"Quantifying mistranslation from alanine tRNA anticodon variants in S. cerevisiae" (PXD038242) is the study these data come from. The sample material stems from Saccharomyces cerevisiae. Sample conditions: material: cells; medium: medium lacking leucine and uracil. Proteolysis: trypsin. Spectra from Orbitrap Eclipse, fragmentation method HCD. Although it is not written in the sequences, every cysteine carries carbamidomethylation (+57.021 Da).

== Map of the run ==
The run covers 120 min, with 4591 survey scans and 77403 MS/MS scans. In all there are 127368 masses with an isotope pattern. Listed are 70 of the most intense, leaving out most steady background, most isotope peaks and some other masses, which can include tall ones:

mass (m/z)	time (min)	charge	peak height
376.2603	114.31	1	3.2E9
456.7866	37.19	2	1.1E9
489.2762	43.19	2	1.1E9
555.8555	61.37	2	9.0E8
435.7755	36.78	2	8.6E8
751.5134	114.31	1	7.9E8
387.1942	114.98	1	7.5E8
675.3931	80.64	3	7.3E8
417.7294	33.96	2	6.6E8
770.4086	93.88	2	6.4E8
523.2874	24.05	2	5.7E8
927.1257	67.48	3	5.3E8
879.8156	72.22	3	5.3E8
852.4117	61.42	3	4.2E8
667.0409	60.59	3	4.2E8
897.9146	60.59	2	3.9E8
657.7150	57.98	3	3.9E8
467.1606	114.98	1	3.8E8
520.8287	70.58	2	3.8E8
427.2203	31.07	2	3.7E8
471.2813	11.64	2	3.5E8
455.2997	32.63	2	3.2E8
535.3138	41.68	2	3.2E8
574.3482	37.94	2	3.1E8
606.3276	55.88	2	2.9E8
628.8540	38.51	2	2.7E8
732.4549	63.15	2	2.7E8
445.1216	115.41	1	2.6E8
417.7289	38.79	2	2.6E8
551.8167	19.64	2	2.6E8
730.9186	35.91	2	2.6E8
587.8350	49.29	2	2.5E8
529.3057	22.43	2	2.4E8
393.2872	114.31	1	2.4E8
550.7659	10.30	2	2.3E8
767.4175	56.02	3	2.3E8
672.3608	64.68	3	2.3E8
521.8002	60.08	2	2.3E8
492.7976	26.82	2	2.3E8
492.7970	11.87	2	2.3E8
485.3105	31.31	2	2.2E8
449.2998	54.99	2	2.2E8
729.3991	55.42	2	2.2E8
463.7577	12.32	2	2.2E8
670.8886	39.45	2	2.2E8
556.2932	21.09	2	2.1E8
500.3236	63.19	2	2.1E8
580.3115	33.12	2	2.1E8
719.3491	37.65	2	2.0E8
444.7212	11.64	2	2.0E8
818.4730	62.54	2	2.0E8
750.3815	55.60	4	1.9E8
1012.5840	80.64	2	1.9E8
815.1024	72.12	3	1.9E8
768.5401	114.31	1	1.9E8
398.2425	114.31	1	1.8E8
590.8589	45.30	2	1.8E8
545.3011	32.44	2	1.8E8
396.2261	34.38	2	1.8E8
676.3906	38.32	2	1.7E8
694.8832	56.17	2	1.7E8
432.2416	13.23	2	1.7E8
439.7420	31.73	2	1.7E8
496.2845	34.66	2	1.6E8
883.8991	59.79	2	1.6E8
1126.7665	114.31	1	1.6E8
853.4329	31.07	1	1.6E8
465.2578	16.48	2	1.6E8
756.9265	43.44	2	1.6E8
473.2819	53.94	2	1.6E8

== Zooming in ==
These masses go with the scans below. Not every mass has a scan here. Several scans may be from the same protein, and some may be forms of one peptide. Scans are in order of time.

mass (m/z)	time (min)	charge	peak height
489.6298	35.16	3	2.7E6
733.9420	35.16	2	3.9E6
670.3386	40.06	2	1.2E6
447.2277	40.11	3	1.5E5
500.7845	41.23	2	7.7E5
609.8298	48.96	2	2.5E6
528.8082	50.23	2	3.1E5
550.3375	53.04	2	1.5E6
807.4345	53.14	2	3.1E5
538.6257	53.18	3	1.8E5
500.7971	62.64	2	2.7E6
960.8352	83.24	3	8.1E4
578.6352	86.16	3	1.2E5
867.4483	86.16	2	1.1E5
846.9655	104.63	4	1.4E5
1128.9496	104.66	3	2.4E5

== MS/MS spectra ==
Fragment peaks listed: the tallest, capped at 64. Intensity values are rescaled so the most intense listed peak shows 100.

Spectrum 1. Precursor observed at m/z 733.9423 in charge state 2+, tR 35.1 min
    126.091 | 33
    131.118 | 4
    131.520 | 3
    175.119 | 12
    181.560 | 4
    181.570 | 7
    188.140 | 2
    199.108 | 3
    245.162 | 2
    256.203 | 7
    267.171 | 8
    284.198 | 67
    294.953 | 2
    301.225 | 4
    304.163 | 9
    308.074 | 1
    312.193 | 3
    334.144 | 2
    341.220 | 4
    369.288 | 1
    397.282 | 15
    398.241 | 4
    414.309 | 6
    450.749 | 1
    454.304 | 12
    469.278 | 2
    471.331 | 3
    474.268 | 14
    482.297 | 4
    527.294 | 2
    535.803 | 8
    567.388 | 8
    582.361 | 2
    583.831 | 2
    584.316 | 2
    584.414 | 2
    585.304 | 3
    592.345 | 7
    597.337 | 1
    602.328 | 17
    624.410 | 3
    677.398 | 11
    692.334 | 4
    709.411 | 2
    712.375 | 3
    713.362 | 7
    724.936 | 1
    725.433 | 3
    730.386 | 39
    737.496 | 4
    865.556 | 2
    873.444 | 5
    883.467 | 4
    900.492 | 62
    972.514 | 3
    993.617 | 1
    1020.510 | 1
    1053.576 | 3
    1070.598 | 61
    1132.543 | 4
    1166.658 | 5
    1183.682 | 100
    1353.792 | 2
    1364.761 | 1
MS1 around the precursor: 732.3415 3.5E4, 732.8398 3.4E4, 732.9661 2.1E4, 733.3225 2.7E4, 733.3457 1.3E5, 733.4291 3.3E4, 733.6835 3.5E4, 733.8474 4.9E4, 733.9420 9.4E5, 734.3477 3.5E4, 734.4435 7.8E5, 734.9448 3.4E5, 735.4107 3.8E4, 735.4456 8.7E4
Leading candidate: none found

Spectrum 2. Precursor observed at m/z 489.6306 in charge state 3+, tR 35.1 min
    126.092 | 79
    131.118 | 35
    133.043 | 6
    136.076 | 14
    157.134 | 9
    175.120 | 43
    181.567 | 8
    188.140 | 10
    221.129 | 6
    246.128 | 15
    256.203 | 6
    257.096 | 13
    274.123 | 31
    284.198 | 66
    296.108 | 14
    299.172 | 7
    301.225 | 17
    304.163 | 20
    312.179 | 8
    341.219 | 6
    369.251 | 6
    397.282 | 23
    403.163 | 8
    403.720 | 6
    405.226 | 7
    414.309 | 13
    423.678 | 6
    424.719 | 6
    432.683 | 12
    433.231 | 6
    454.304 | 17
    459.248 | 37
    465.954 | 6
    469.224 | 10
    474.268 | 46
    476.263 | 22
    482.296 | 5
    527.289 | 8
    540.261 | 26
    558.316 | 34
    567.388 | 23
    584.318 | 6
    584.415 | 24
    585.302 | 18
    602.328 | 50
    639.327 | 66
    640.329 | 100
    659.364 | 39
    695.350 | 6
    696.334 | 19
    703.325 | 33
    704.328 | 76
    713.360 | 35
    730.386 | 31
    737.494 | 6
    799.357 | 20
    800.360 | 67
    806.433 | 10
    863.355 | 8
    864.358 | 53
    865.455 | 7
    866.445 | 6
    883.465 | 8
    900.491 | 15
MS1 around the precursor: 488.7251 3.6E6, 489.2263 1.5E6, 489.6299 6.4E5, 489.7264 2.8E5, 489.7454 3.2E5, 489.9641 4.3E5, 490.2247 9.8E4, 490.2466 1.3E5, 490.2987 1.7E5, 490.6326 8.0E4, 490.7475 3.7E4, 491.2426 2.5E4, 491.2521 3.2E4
Leading candidate: none found

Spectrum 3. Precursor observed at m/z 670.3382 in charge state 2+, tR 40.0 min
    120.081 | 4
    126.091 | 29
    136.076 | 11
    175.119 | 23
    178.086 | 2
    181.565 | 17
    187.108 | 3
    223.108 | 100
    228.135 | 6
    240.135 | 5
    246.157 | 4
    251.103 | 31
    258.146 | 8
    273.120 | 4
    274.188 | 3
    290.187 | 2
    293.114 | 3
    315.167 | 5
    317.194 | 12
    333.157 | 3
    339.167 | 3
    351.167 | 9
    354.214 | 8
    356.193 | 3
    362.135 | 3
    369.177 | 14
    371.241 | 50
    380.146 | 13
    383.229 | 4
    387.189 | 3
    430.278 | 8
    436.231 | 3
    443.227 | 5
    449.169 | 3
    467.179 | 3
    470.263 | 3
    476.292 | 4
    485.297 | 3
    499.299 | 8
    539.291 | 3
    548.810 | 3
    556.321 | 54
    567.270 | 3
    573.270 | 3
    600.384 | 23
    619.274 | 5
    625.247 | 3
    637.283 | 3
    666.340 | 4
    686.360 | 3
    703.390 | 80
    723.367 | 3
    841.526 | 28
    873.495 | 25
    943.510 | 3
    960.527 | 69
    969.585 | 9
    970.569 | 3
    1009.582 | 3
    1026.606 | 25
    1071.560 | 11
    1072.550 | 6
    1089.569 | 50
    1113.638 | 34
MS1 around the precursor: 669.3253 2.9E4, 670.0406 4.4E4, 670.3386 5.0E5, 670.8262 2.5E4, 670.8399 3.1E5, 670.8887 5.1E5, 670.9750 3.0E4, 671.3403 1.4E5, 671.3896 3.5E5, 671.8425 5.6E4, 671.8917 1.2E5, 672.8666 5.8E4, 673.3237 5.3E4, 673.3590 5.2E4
Leading candidate: SYESK(ac)FGQPVR (firm)
Interpreted peaks: 120.081 imm(F), 126.091 imm(K(ac)-NH3), 136.076 imm(Y), 175.119 y1, 223.108 a2, 240.135 int(SK(ac)-H2O), 251.103 b2, 258.146 int(SK(ac)), 274.188 y2, 293.114 int(YE), 333.157 int(FGQ), 354.214 y3-NH3, 362.135 b3-H2O, 369.177 int(ESK(ac)-H2O), 371.241 y3, 380.146 b3, 387.189 int(ESK(ac)), 449.169 b4-H2O, 467.179 b4, 499.299 y4, 539.291 y5-NH3, 556.321 y5, 619.274 b5-H2O, 637.283 b5, 686.360 y6-NH3, 703.390 y6, 873.495 y7, 943.510 y8-NH3, 960.527 y8, 1071.560 y9-H2O, 1072.550 y9-NH3, 1089.569 y9

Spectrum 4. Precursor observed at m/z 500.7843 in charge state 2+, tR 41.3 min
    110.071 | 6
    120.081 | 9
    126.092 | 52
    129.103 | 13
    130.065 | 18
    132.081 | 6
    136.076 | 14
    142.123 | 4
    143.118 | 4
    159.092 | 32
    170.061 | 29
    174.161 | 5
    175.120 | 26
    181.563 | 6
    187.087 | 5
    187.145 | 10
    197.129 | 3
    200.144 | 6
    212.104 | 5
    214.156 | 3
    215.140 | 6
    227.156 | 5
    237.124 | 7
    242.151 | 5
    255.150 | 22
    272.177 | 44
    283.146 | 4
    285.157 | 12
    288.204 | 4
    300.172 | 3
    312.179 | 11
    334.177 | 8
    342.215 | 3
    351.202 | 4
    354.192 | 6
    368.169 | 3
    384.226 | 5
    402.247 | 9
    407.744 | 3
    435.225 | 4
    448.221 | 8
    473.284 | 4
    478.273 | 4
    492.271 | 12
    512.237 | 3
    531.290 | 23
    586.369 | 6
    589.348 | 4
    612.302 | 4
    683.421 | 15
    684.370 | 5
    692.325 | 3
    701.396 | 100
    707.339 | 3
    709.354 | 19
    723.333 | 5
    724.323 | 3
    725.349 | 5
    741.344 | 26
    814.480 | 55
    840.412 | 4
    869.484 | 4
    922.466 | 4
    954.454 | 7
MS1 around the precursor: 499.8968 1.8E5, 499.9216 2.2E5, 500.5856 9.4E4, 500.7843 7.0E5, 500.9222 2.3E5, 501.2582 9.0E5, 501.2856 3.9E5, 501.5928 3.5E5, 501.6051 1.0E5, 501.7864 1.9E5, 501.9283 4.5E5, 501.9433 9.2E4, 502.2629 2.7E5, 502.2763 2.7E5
Leading candidate: WIK(ac)ENLR (firm)
Interpreted peaks: 126.092 imm(K(ac)-NH3), 143.118 imm(K(ac)), 159.092 imm(W), 175.120 y1, 272.177 a2, 288.204 y2, 300.172 b2, 351.202 y5 2+, 402.247 y3, 407.744 y6 2+, 492.271 precursor-NH3 2+, 531.290 y4, 684.370 y5-NH3, 701.396 y5, 814.480 y6

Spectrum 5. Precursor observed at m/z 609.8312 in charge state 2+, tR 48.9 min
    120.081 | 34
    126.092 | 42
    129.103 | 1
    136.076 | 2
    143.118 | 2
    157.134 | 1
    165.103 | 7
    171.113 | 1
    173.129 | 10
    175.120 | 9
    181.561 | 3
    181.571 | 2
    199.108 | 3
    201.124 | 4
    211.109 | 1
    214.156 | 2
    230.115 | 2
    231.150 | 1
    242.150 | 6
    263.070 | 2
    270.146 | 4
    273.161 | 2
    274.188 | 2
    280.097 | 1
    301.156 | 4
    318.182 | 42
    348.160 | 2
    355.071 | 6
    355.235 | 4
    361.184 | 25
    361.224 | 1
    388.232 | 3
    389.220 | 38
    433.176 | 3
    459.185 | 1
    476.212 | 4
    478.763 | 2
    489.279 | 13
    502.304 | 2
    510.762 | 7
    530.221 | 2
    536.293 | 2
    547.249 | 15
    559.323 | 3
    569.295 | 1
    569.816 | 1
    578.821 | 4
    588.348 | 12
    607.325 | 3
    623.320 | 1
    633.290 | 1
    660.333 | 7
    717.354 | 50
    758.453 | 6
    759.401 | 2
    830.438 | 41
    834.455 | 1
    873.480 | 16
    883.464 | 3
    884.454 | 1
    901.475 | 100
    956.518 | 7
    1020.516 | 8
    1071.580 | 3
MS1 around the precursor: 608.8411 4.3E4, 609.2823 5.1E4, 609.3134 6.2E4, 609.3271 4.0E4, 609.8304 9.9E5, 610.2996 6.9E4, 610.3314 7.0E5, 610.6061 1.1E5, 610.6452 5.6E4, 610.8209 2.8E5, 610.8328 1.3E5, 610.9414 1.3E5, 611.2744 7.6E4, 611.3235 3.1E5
Leading candidate: FK(ac)ALGIADGER (firm)
Interpreted peaks: 120.081 imm(F), 126.092 imm(K(ac)-NH3), 143.118 imm(K(ac)), 171.113 int(LG), 175.120 y1, 214.156 int(K(ac)A-CO), 242.150 int(K(ac)A), 301.156 b2-NH3, 318.182 b2, 355.235 int(K(ac)AL), 361.184 y3, 361.224 a3, 389.220 b3, 459.185 y4-NH3, 476.212 y4, 502.304 b4, 530.221 y5-NH3, 536.293 y10 2+, 547.249 y5, 559.323 b5, 660.333 y6, 717.354 y7, 830.438 y8, 883.464 y9-H2O, 884.454 y9-NH3, 901.475 y9, 1071.580 y10

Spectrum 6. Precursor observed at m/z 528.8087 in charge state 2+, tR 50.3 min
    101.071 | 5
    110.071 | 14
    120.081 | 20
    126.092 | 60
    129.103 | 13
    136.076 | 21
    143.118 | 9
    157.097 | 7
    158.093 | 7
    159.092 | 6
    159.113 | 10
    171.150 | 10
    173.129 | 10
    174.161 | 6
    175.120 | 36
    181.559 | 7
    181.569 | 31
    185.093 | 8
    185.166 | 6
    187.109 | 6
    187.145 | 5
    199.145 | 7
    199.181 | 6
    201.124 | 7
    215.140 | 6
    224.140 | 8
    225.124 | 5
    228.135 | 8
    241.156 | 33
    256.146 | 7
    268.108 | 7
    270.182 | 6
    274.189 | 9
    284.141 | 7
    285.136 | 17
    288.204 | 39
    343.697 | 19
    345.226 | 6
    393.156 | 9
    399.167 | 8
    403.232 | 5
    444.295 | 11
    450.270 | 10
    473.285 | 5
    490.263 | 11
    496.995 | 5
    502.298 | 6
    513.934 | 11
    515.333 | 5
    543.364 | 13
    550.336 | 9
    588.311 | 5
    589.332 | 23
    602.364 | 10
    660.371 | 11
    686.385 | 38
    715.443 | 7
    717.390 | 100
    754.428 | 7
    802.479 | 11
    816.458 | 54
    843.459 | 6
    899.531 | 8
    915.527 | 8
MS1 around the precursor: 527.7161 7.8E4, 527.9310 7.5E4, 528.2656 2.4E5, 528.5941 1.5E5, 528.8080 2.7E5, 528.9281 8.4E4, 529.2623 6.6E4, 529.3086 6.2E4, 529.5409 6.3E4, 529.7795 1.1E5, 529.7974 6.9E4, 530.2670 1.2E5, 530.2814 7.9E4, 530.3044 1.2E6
Leading candidate: (ac)-VVVGK(ac)SEVR (firm)
Interpreted peaks: 126.092 imm(K(ac)-NH3), 143.118 imm(K(ac)), 158.093 y1-NH3, 175.120 y1, 241.156 b2, 274.189 y2, 403.232 y3, 490.263 y4, 660.371 y5, 717.390 y6, 816.458 y7, 915.527 y8

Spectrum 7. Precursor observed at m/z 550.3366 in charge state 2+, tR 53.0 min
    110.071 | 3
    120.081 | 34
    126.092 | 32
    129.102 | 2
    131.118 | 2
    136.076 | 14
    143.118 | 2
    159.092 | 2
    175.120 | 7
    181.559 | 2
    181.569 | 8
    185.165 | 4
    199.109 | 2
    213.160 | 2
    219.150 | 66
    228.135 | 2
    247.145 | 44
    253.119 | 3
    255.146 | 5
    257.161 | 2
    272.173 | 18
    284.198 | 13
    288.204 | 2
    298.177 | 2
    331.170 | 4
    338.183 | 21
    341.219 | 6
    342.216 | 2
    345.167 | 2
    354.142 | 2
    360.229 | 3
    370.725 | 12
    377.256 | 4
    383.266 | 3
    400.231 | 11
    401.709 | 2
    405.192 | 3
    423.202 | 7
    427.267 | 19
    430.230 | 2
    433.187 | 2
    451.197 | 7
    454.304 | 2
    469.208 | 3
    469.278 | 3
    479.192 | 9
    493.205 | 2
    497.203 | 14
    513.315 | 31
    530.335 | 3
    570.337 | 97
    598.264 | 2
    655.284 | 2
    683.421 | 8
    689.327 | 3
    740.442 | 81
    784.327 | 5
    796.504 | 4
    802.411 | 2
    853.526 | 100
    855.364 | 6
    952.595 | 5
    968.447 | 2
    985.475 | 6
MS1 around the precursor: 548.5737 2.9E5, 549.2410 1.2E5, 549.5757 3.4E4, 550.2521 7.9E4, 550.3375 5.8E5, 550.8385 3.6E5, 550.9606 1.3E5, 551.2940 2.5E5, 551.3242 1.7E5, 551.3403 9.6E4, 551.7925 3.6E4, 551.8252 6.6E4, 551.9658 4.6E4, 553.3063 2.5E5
Leading candidate: FVIK(ac)GIQPR (firm)
Interpreted peaks: 120.081 imm(F), 126.092 imm(K(ac)-NH3), 143.118 imm(K(ac)), 175.120 y1, 185.165 int(VI-CO), 213.160 int(VI), 219.150 a2, 228.135 int(K(ac)G), 247.145 b2, 255.146 y2-NH3, 257.161 y4 2+, 272.173 y2, 284.198 int(IK(ac)), 341.219 int(IK(ac)G), 342.216 b3-H2O, 360.229 b3, 370.725 y6 2+, 383.266 int(VIK(ac)), 400.231 y3, 427.267 y7 2+, 454.304 int(IK(ac)GI), 469.278 int(K(ac)GIQ), 513.315 y4, 530.335 b4, 570.337 y5, 740.442 y6, 853.526 y7, 952.595 y8

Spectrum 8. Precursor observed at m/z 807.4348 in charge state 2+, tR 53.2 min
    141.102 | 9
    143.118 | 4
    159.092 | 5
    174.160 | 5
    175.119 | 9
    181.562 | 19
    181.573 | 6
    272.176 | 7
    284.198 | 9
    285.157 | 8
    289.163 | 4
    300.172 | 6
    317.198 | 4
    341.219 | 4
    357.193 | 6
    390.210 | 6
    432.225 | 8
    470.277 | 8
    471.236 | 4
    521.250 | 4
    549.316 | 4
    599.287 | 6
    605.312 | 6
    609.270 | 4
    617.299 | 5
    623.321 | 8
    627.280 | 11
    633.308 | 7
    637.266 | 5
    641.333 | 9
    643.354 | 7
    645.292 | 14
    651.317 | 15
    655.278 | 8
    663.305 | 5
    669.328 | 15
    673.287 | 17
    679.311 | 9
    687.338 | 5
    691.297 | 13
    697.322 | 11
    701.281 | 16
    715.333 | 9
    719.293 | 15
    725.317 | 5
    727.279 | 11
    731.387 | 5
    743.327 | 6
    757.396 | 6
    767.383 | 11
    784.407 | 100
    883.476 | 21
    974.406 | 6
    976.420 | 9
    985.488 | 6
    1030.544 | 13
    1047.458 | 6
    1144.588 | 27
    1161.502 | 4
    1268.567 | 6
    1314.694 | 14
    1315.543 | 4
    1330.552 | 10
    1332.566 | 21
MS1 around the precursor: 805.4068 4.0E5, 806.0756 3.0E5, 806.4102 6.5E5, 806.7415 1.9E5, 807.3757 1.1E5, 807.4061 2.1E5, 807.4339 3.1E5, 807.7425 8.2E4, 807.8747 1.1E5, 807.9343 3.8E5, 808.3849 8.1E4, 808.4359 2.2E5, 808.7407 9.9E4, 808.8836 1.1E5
Leading candidate: IWK(ac)NFVPQQQQR (firm)
Interpreted peaks: 143.118 imm(K(ac)), 159.092 imm(W), 175.119 y1, 272.176 a2, 300.172 b2, 432.225 int(K(ac)NF), 470.277 b3, 471.236 int(WK(ac)N), 731.387 b5, 767.383 y6-NH3, 784.407 y6, 883.476 y7, 1030.544 y8, 1144.588 y9, 1314.694 y10

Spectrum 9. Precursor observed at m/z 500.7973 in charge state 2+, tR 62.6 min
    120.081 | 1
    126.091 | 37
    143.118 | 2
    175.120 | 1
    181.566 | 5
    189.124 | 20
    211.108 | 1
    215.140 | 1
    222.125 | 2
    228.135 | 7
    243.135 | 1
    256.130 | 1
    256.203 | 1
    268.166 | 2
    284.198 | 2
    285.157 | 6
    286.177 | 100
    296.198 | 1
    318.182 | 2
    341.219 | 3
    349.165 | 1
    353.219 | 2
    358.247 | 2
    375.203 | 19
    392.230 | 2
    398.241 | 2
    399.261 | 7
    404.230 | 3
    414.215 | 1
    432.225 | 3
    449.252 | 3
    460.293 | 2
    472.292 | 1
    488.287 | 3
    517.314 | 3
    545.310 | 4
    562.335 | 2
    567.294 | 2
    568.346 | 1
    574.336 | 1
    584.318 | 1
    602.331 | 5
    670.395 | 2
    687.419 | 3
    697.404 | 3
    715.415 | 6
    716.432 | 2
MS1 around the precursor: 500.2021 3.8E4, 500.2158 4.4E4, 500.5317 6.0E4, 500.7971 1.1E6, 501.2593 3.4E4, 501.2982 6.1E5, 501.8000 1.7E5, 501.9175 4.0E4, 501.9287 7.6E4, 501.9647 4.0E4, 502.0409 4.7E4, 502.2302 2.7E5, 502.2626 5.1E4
Leading candidate: no peptide assigned

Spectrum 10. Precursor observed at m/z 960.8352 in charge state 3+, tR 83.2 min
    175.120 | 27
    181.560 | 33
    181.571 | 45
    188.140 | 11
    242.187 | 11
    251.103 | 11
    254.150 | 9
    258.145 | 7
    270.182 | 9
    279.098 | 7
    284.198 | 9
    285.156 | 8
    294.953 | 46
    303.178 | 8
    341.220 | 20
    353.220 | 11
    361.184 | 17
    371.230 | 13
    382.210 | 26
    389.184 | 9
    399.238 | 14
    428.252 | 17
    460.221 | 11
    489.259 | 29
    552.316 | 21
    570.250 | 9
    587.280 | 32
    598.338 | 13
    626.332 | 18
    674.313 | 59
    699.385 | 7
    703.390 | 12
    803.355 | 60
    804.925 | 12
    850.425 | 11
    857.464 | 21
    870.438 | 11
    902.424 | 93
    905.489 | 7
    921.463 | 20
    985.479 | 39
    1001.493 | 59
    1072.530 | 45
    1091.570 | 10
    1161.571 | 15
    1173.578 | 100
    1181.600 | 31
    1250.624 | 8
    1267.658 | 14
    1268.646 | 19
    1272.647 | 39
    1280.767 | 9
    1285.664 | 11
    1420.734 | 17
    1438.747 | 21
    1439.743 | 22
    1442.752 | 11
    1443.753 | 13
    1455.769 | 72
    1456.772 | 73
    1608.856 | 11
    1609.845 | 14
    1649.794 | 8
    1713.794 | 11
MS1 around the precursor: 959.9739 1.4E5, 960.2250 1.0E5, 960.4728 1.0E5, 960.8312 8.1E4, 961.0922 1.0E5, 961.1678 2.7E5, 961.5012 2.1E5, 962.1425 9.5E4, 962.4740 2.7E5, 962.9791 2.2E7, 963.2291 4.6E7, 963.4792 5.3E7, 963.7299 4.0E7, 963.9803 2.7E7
Leading candidate: none found

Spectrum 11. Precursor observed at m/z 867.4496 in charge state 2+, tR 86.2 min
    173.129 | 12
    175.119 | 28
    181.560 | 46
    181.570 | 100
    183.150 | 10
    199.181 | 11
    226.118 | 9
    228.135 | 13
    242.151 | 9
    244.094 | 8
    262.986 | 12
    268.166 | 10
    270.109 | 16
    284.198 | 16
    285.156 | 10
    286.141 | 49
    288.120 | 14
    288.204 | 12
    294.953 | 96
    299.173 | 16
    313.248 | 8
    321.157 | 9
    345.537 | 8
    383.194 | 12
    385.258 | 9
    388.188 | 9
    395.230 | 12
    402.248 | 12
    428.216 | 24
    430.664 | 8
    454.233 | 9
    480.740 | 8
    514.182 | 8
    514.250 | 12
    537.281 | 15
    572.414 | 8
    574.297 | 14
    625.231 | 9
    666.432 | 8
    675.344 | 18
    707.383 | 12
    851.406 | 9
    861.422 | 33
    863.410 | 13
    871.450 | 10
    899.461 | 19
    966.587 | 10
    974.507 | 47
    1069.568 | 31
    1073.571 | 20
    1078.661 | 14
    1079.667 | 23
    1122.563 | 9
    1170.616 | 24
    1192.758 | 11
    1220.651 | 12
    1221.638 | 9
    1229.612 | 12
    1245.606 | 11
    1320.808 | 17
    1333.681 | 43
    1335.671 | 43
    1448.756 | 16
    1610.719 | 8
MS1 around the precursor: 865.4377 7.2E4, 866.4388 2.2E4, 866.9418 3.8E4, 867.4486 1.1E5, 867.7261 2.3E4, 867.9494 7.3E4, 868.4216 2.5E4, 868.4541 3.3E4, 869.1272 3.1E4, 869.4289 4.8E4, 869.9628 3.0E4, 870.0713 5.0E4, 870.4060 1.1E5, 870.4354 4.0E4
Leading candidate: DK(ac)IDFVIWTGDNIR (firm)
Interpreted peaks: 175.119 y1, 286.141 b2, 288.204 y2, 402.248 y3, 514.250 b4, 574.297 y5, 675.344 y6, 861.422 y7, 974.507 y8, 1073.571 y9, 1220.651 y10, 1335.671 y11, 1448.756 y12

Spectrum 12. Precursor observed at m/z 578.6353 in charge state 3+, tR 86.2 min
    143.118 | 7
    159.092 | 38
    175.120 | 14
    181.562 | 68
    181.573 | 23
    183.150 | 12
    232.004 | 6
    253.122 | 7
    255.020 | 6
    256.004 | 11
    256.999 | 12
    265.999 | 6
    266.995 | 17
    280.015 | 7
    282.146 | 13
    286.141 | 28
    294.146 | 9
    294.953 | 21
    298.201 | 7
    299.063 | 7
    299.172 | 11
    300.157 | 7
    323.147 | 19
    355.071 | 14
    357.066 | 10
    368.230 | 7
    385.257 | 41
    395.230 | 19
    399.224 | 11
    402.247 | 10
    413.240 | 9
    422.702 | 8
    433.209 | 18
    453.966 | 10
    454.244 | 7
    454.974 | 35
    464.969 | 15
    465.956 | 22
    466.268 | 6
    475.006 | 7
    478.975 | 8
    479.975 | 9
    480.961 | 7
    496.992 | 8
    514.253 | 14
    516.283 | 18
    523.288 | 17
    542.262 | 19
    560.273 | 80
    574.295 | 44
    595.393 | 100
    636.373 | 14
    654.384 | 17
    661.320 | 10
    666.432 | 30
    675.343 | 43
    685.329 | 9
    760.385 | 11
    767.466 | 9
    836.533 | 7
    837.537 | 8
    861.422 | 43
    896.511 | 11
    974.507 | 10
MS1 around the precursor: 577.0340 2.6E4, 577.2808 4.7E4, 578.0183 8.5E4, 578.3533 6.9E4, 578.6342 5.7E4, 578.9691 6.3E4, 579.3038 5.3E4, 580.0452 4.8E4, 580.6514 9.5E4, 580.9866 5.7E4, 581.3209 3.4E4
The same neutral mass as scan 11, in a different charge state and at about the same time. The peaks in common include that scan's b2, b4, y1, y3, y5, y6, y7 and y8.
Leading candidate: DK(ac)IDFVIWTGDNIR (firm)
Interpreted peaks: 143.118 imm(K(ac)), 159.092 imm(W), 175.120 y1, 286.141 b2, 399.224 b3, 402.247 y3, 422.702 y7-NH3 2+, 514.253 b4, 574.295 y5, 661.320 b5, 675.343 y6, 760.385 b6, 861.422 y7, 974.507 y8

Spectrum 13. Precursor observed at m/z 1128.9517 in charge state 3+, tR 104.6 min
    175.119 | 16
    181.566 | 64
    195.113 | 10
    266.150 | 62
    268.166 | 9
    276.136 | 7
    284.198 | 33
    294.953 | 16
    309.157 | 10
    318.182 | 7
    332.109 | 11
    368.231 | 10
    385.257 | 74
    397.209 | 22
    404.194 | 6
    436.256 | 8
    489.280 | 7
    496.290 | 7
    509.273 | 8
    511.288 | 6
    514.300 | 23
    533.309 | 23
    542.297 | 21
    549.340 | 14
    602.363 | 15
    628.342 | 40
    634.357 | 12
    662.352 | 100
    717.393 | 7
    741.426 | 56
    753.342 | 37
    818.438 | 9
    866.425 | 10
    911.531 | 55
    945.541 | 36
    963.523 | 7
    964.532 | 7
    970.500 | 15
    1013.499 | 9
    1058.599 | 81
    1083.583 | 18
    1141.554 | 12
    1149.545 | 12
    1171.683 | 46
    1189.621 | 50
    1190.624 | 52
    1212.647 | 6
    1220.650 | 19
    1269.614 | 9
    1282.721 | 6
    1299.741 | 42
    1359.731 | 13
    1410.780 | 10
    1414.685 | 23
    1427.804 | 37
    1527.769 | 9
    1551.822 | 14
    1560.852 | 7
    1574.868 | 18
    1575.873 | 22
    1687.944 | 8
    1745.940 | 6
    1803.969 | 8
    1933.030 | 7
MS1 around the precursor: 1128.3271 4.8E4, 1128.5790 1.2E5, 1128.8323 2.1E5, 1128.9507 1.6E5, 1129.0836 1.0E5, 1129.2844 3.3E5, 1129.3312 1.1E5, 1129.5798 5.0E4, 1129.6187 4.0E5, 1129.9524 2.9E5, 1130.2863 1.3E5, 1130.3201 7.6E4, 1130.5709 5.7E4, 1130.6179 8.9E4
Leading candidate: LK(ac)PPAPK(ac)EPPNLSEDLFQQLFK(ac)LNEPLR (good)
Interpreted peaks: 175.119 y1, 195.113 int(PP), 266.150 int(PPA), 268.166 int(K(ac)P), 276.136 int(FQ), 284.198 b2, 309.157 int(PPN), 318.182 int(FK(ac)), 332.109 int(SED), 368.231 y3-NH3, 385.257 y3, 397.209 int(PK(ac)E), 404.194 int(FQQ), 436.256 int(K(ac)PPA), 496.290 y4-H2O, 509.273 int(PPNLS), 514.300 y4, 533.309 int(PPAPK(ac)), 549.340 b5, 628.342 y5, 662.352 int(PPAPK(ac)E), 741.426 y6, 911.531 y7, 945.541 b8, 1058.599 y8, 1171.683 y9, 1220.650 y20 2+, 1282.721 y10-NH3, 1299.741 y10, 1410.780 y11-NH3, 1427.804 y11, 1574.868 y12, 1575.873 y12 isotope, 1687.944 y13

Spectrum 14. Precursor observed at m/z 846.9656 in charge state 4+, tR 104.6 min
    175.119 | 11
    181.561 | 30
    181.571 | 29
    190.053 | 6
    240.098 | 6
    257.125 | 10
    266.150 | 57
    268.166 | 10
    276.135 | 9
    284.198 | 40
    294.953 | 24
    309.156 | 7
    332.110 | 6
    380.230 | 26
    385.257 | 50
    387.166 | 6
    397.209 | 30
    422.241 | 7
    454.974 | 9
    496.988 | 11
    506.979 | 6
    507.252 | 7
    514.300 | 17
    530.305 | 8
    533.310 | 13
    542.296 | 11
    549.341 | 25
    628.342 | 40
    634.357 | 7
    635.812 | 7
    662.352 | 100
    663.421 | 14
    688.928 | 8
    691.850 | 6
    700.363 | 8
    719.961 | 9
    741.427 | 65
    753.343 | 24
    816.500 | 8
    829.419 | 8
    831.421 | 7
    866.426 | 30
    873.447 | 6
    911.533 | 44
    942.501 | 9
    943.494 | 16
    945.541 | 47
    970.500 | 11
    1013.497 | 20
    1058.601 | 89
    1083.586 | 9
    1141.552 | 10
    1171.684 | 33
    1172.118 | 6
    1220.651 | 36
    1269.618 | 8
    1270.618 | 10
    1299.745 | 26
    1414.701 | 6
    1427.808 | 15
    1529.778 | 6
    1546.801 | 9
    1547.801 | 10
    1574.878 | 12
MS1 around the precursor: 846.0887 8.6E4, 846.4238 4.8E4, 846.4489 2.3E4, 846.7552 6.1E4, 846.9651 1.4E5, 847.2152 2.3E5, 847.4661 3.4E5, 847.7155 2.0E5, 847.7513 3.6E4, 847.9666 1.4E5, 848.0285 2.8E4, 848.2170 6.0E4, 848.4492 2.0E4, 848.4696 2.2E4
Same neutral mass as scan 13, in a different charge state and at about the same time. Shared peaks include scan 13's y6, y7, y8, y9, y10, y11, y12 and y20 2+.
Leading candidate: LK(ac)PPAPK(ac)EPPNLSEDLFQQLFK(ac)LNEPLR (good)
Interpreted peaks: 175.119 y1, 257.125 int(QQ), 266.150 int(PPA), 268.166 int(K(ac)P), 276.135 int(FQ), 284.198 b2, 309.156 int(PPN), 332.110 int(SED), 385.257 y3, 397.209 int(PK(ac)E), 422.241 int(PPNL), 514.300 y4, 533.310 int(PPAPK(ac)), 549.341 b5, 628.342 y5, 662.352 int(PPAPK(ac)E), 741.427 y6, 816.500 b7, 911.533 y7, 945.541 b8, 1058.601 y8, 1171.684 y9, 1172.118 y19 2+, 1220.651 y20 2+, 1299.745 y10, 1427.808 y11, 1574.878 y12

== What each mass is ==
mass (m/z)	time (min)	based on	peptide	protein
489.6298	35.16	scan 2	unlabelled	-
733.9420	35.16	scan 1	unlabelled	-
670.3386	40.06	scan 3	SYESK(ac)FGQPVR	RSC9
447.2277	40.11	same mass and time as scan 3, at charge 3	SYESK(ac)FGQPVR	RSC9
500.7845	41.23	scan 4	WIK(ac)ENLR	PPN1
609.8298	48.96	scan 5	FK(ac)ALGIADGER	RSC9
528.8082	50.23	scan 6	(ac)-VVVGK(ac)SEVR	PPN1
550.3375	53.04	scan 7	FVIK(ac)GIQPR	RSC9
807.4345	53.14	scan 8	IWK(ac)NFVPQQQQR	PPN1
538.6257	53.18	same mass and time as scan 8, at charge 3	IWK(ac)NFVPQQQQR	PPN1
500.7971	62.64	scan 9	unlabelled	-
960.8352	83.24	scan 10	unlabelled	-
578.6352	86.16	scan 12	DK(ac)IDFVIWTGDNIR	PPN1
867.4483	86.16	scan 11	DK(ac)IDFVIWTGDNIR	PPN1
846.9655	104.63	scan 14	LK(ac)PPAPK(ac)EPPNLSEDLFQQLFK(ac)LNEPLR	RSC9
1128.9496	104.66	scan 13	LK(ac)PPAPK(ac)EPPNLSEDLFQQLFK(ac)LNEPLR	RSC9

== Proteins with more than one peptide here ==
- Scans 3, 5, 7, 13 and 14: 4 peptides of Chromatin structure-remodeling complex subunit RSC9 (RSC9, Q03124). These scans cover residues 367-394, 419-429 and 467-486 of its 581 residues.
- Scans 4, 6, 8, 11 and 12: 4 peptides of Endopolyphosphatase (PPN1, Q04119). These scans cover residues 2-10, 154-174 and 247-258 of its 674 residues.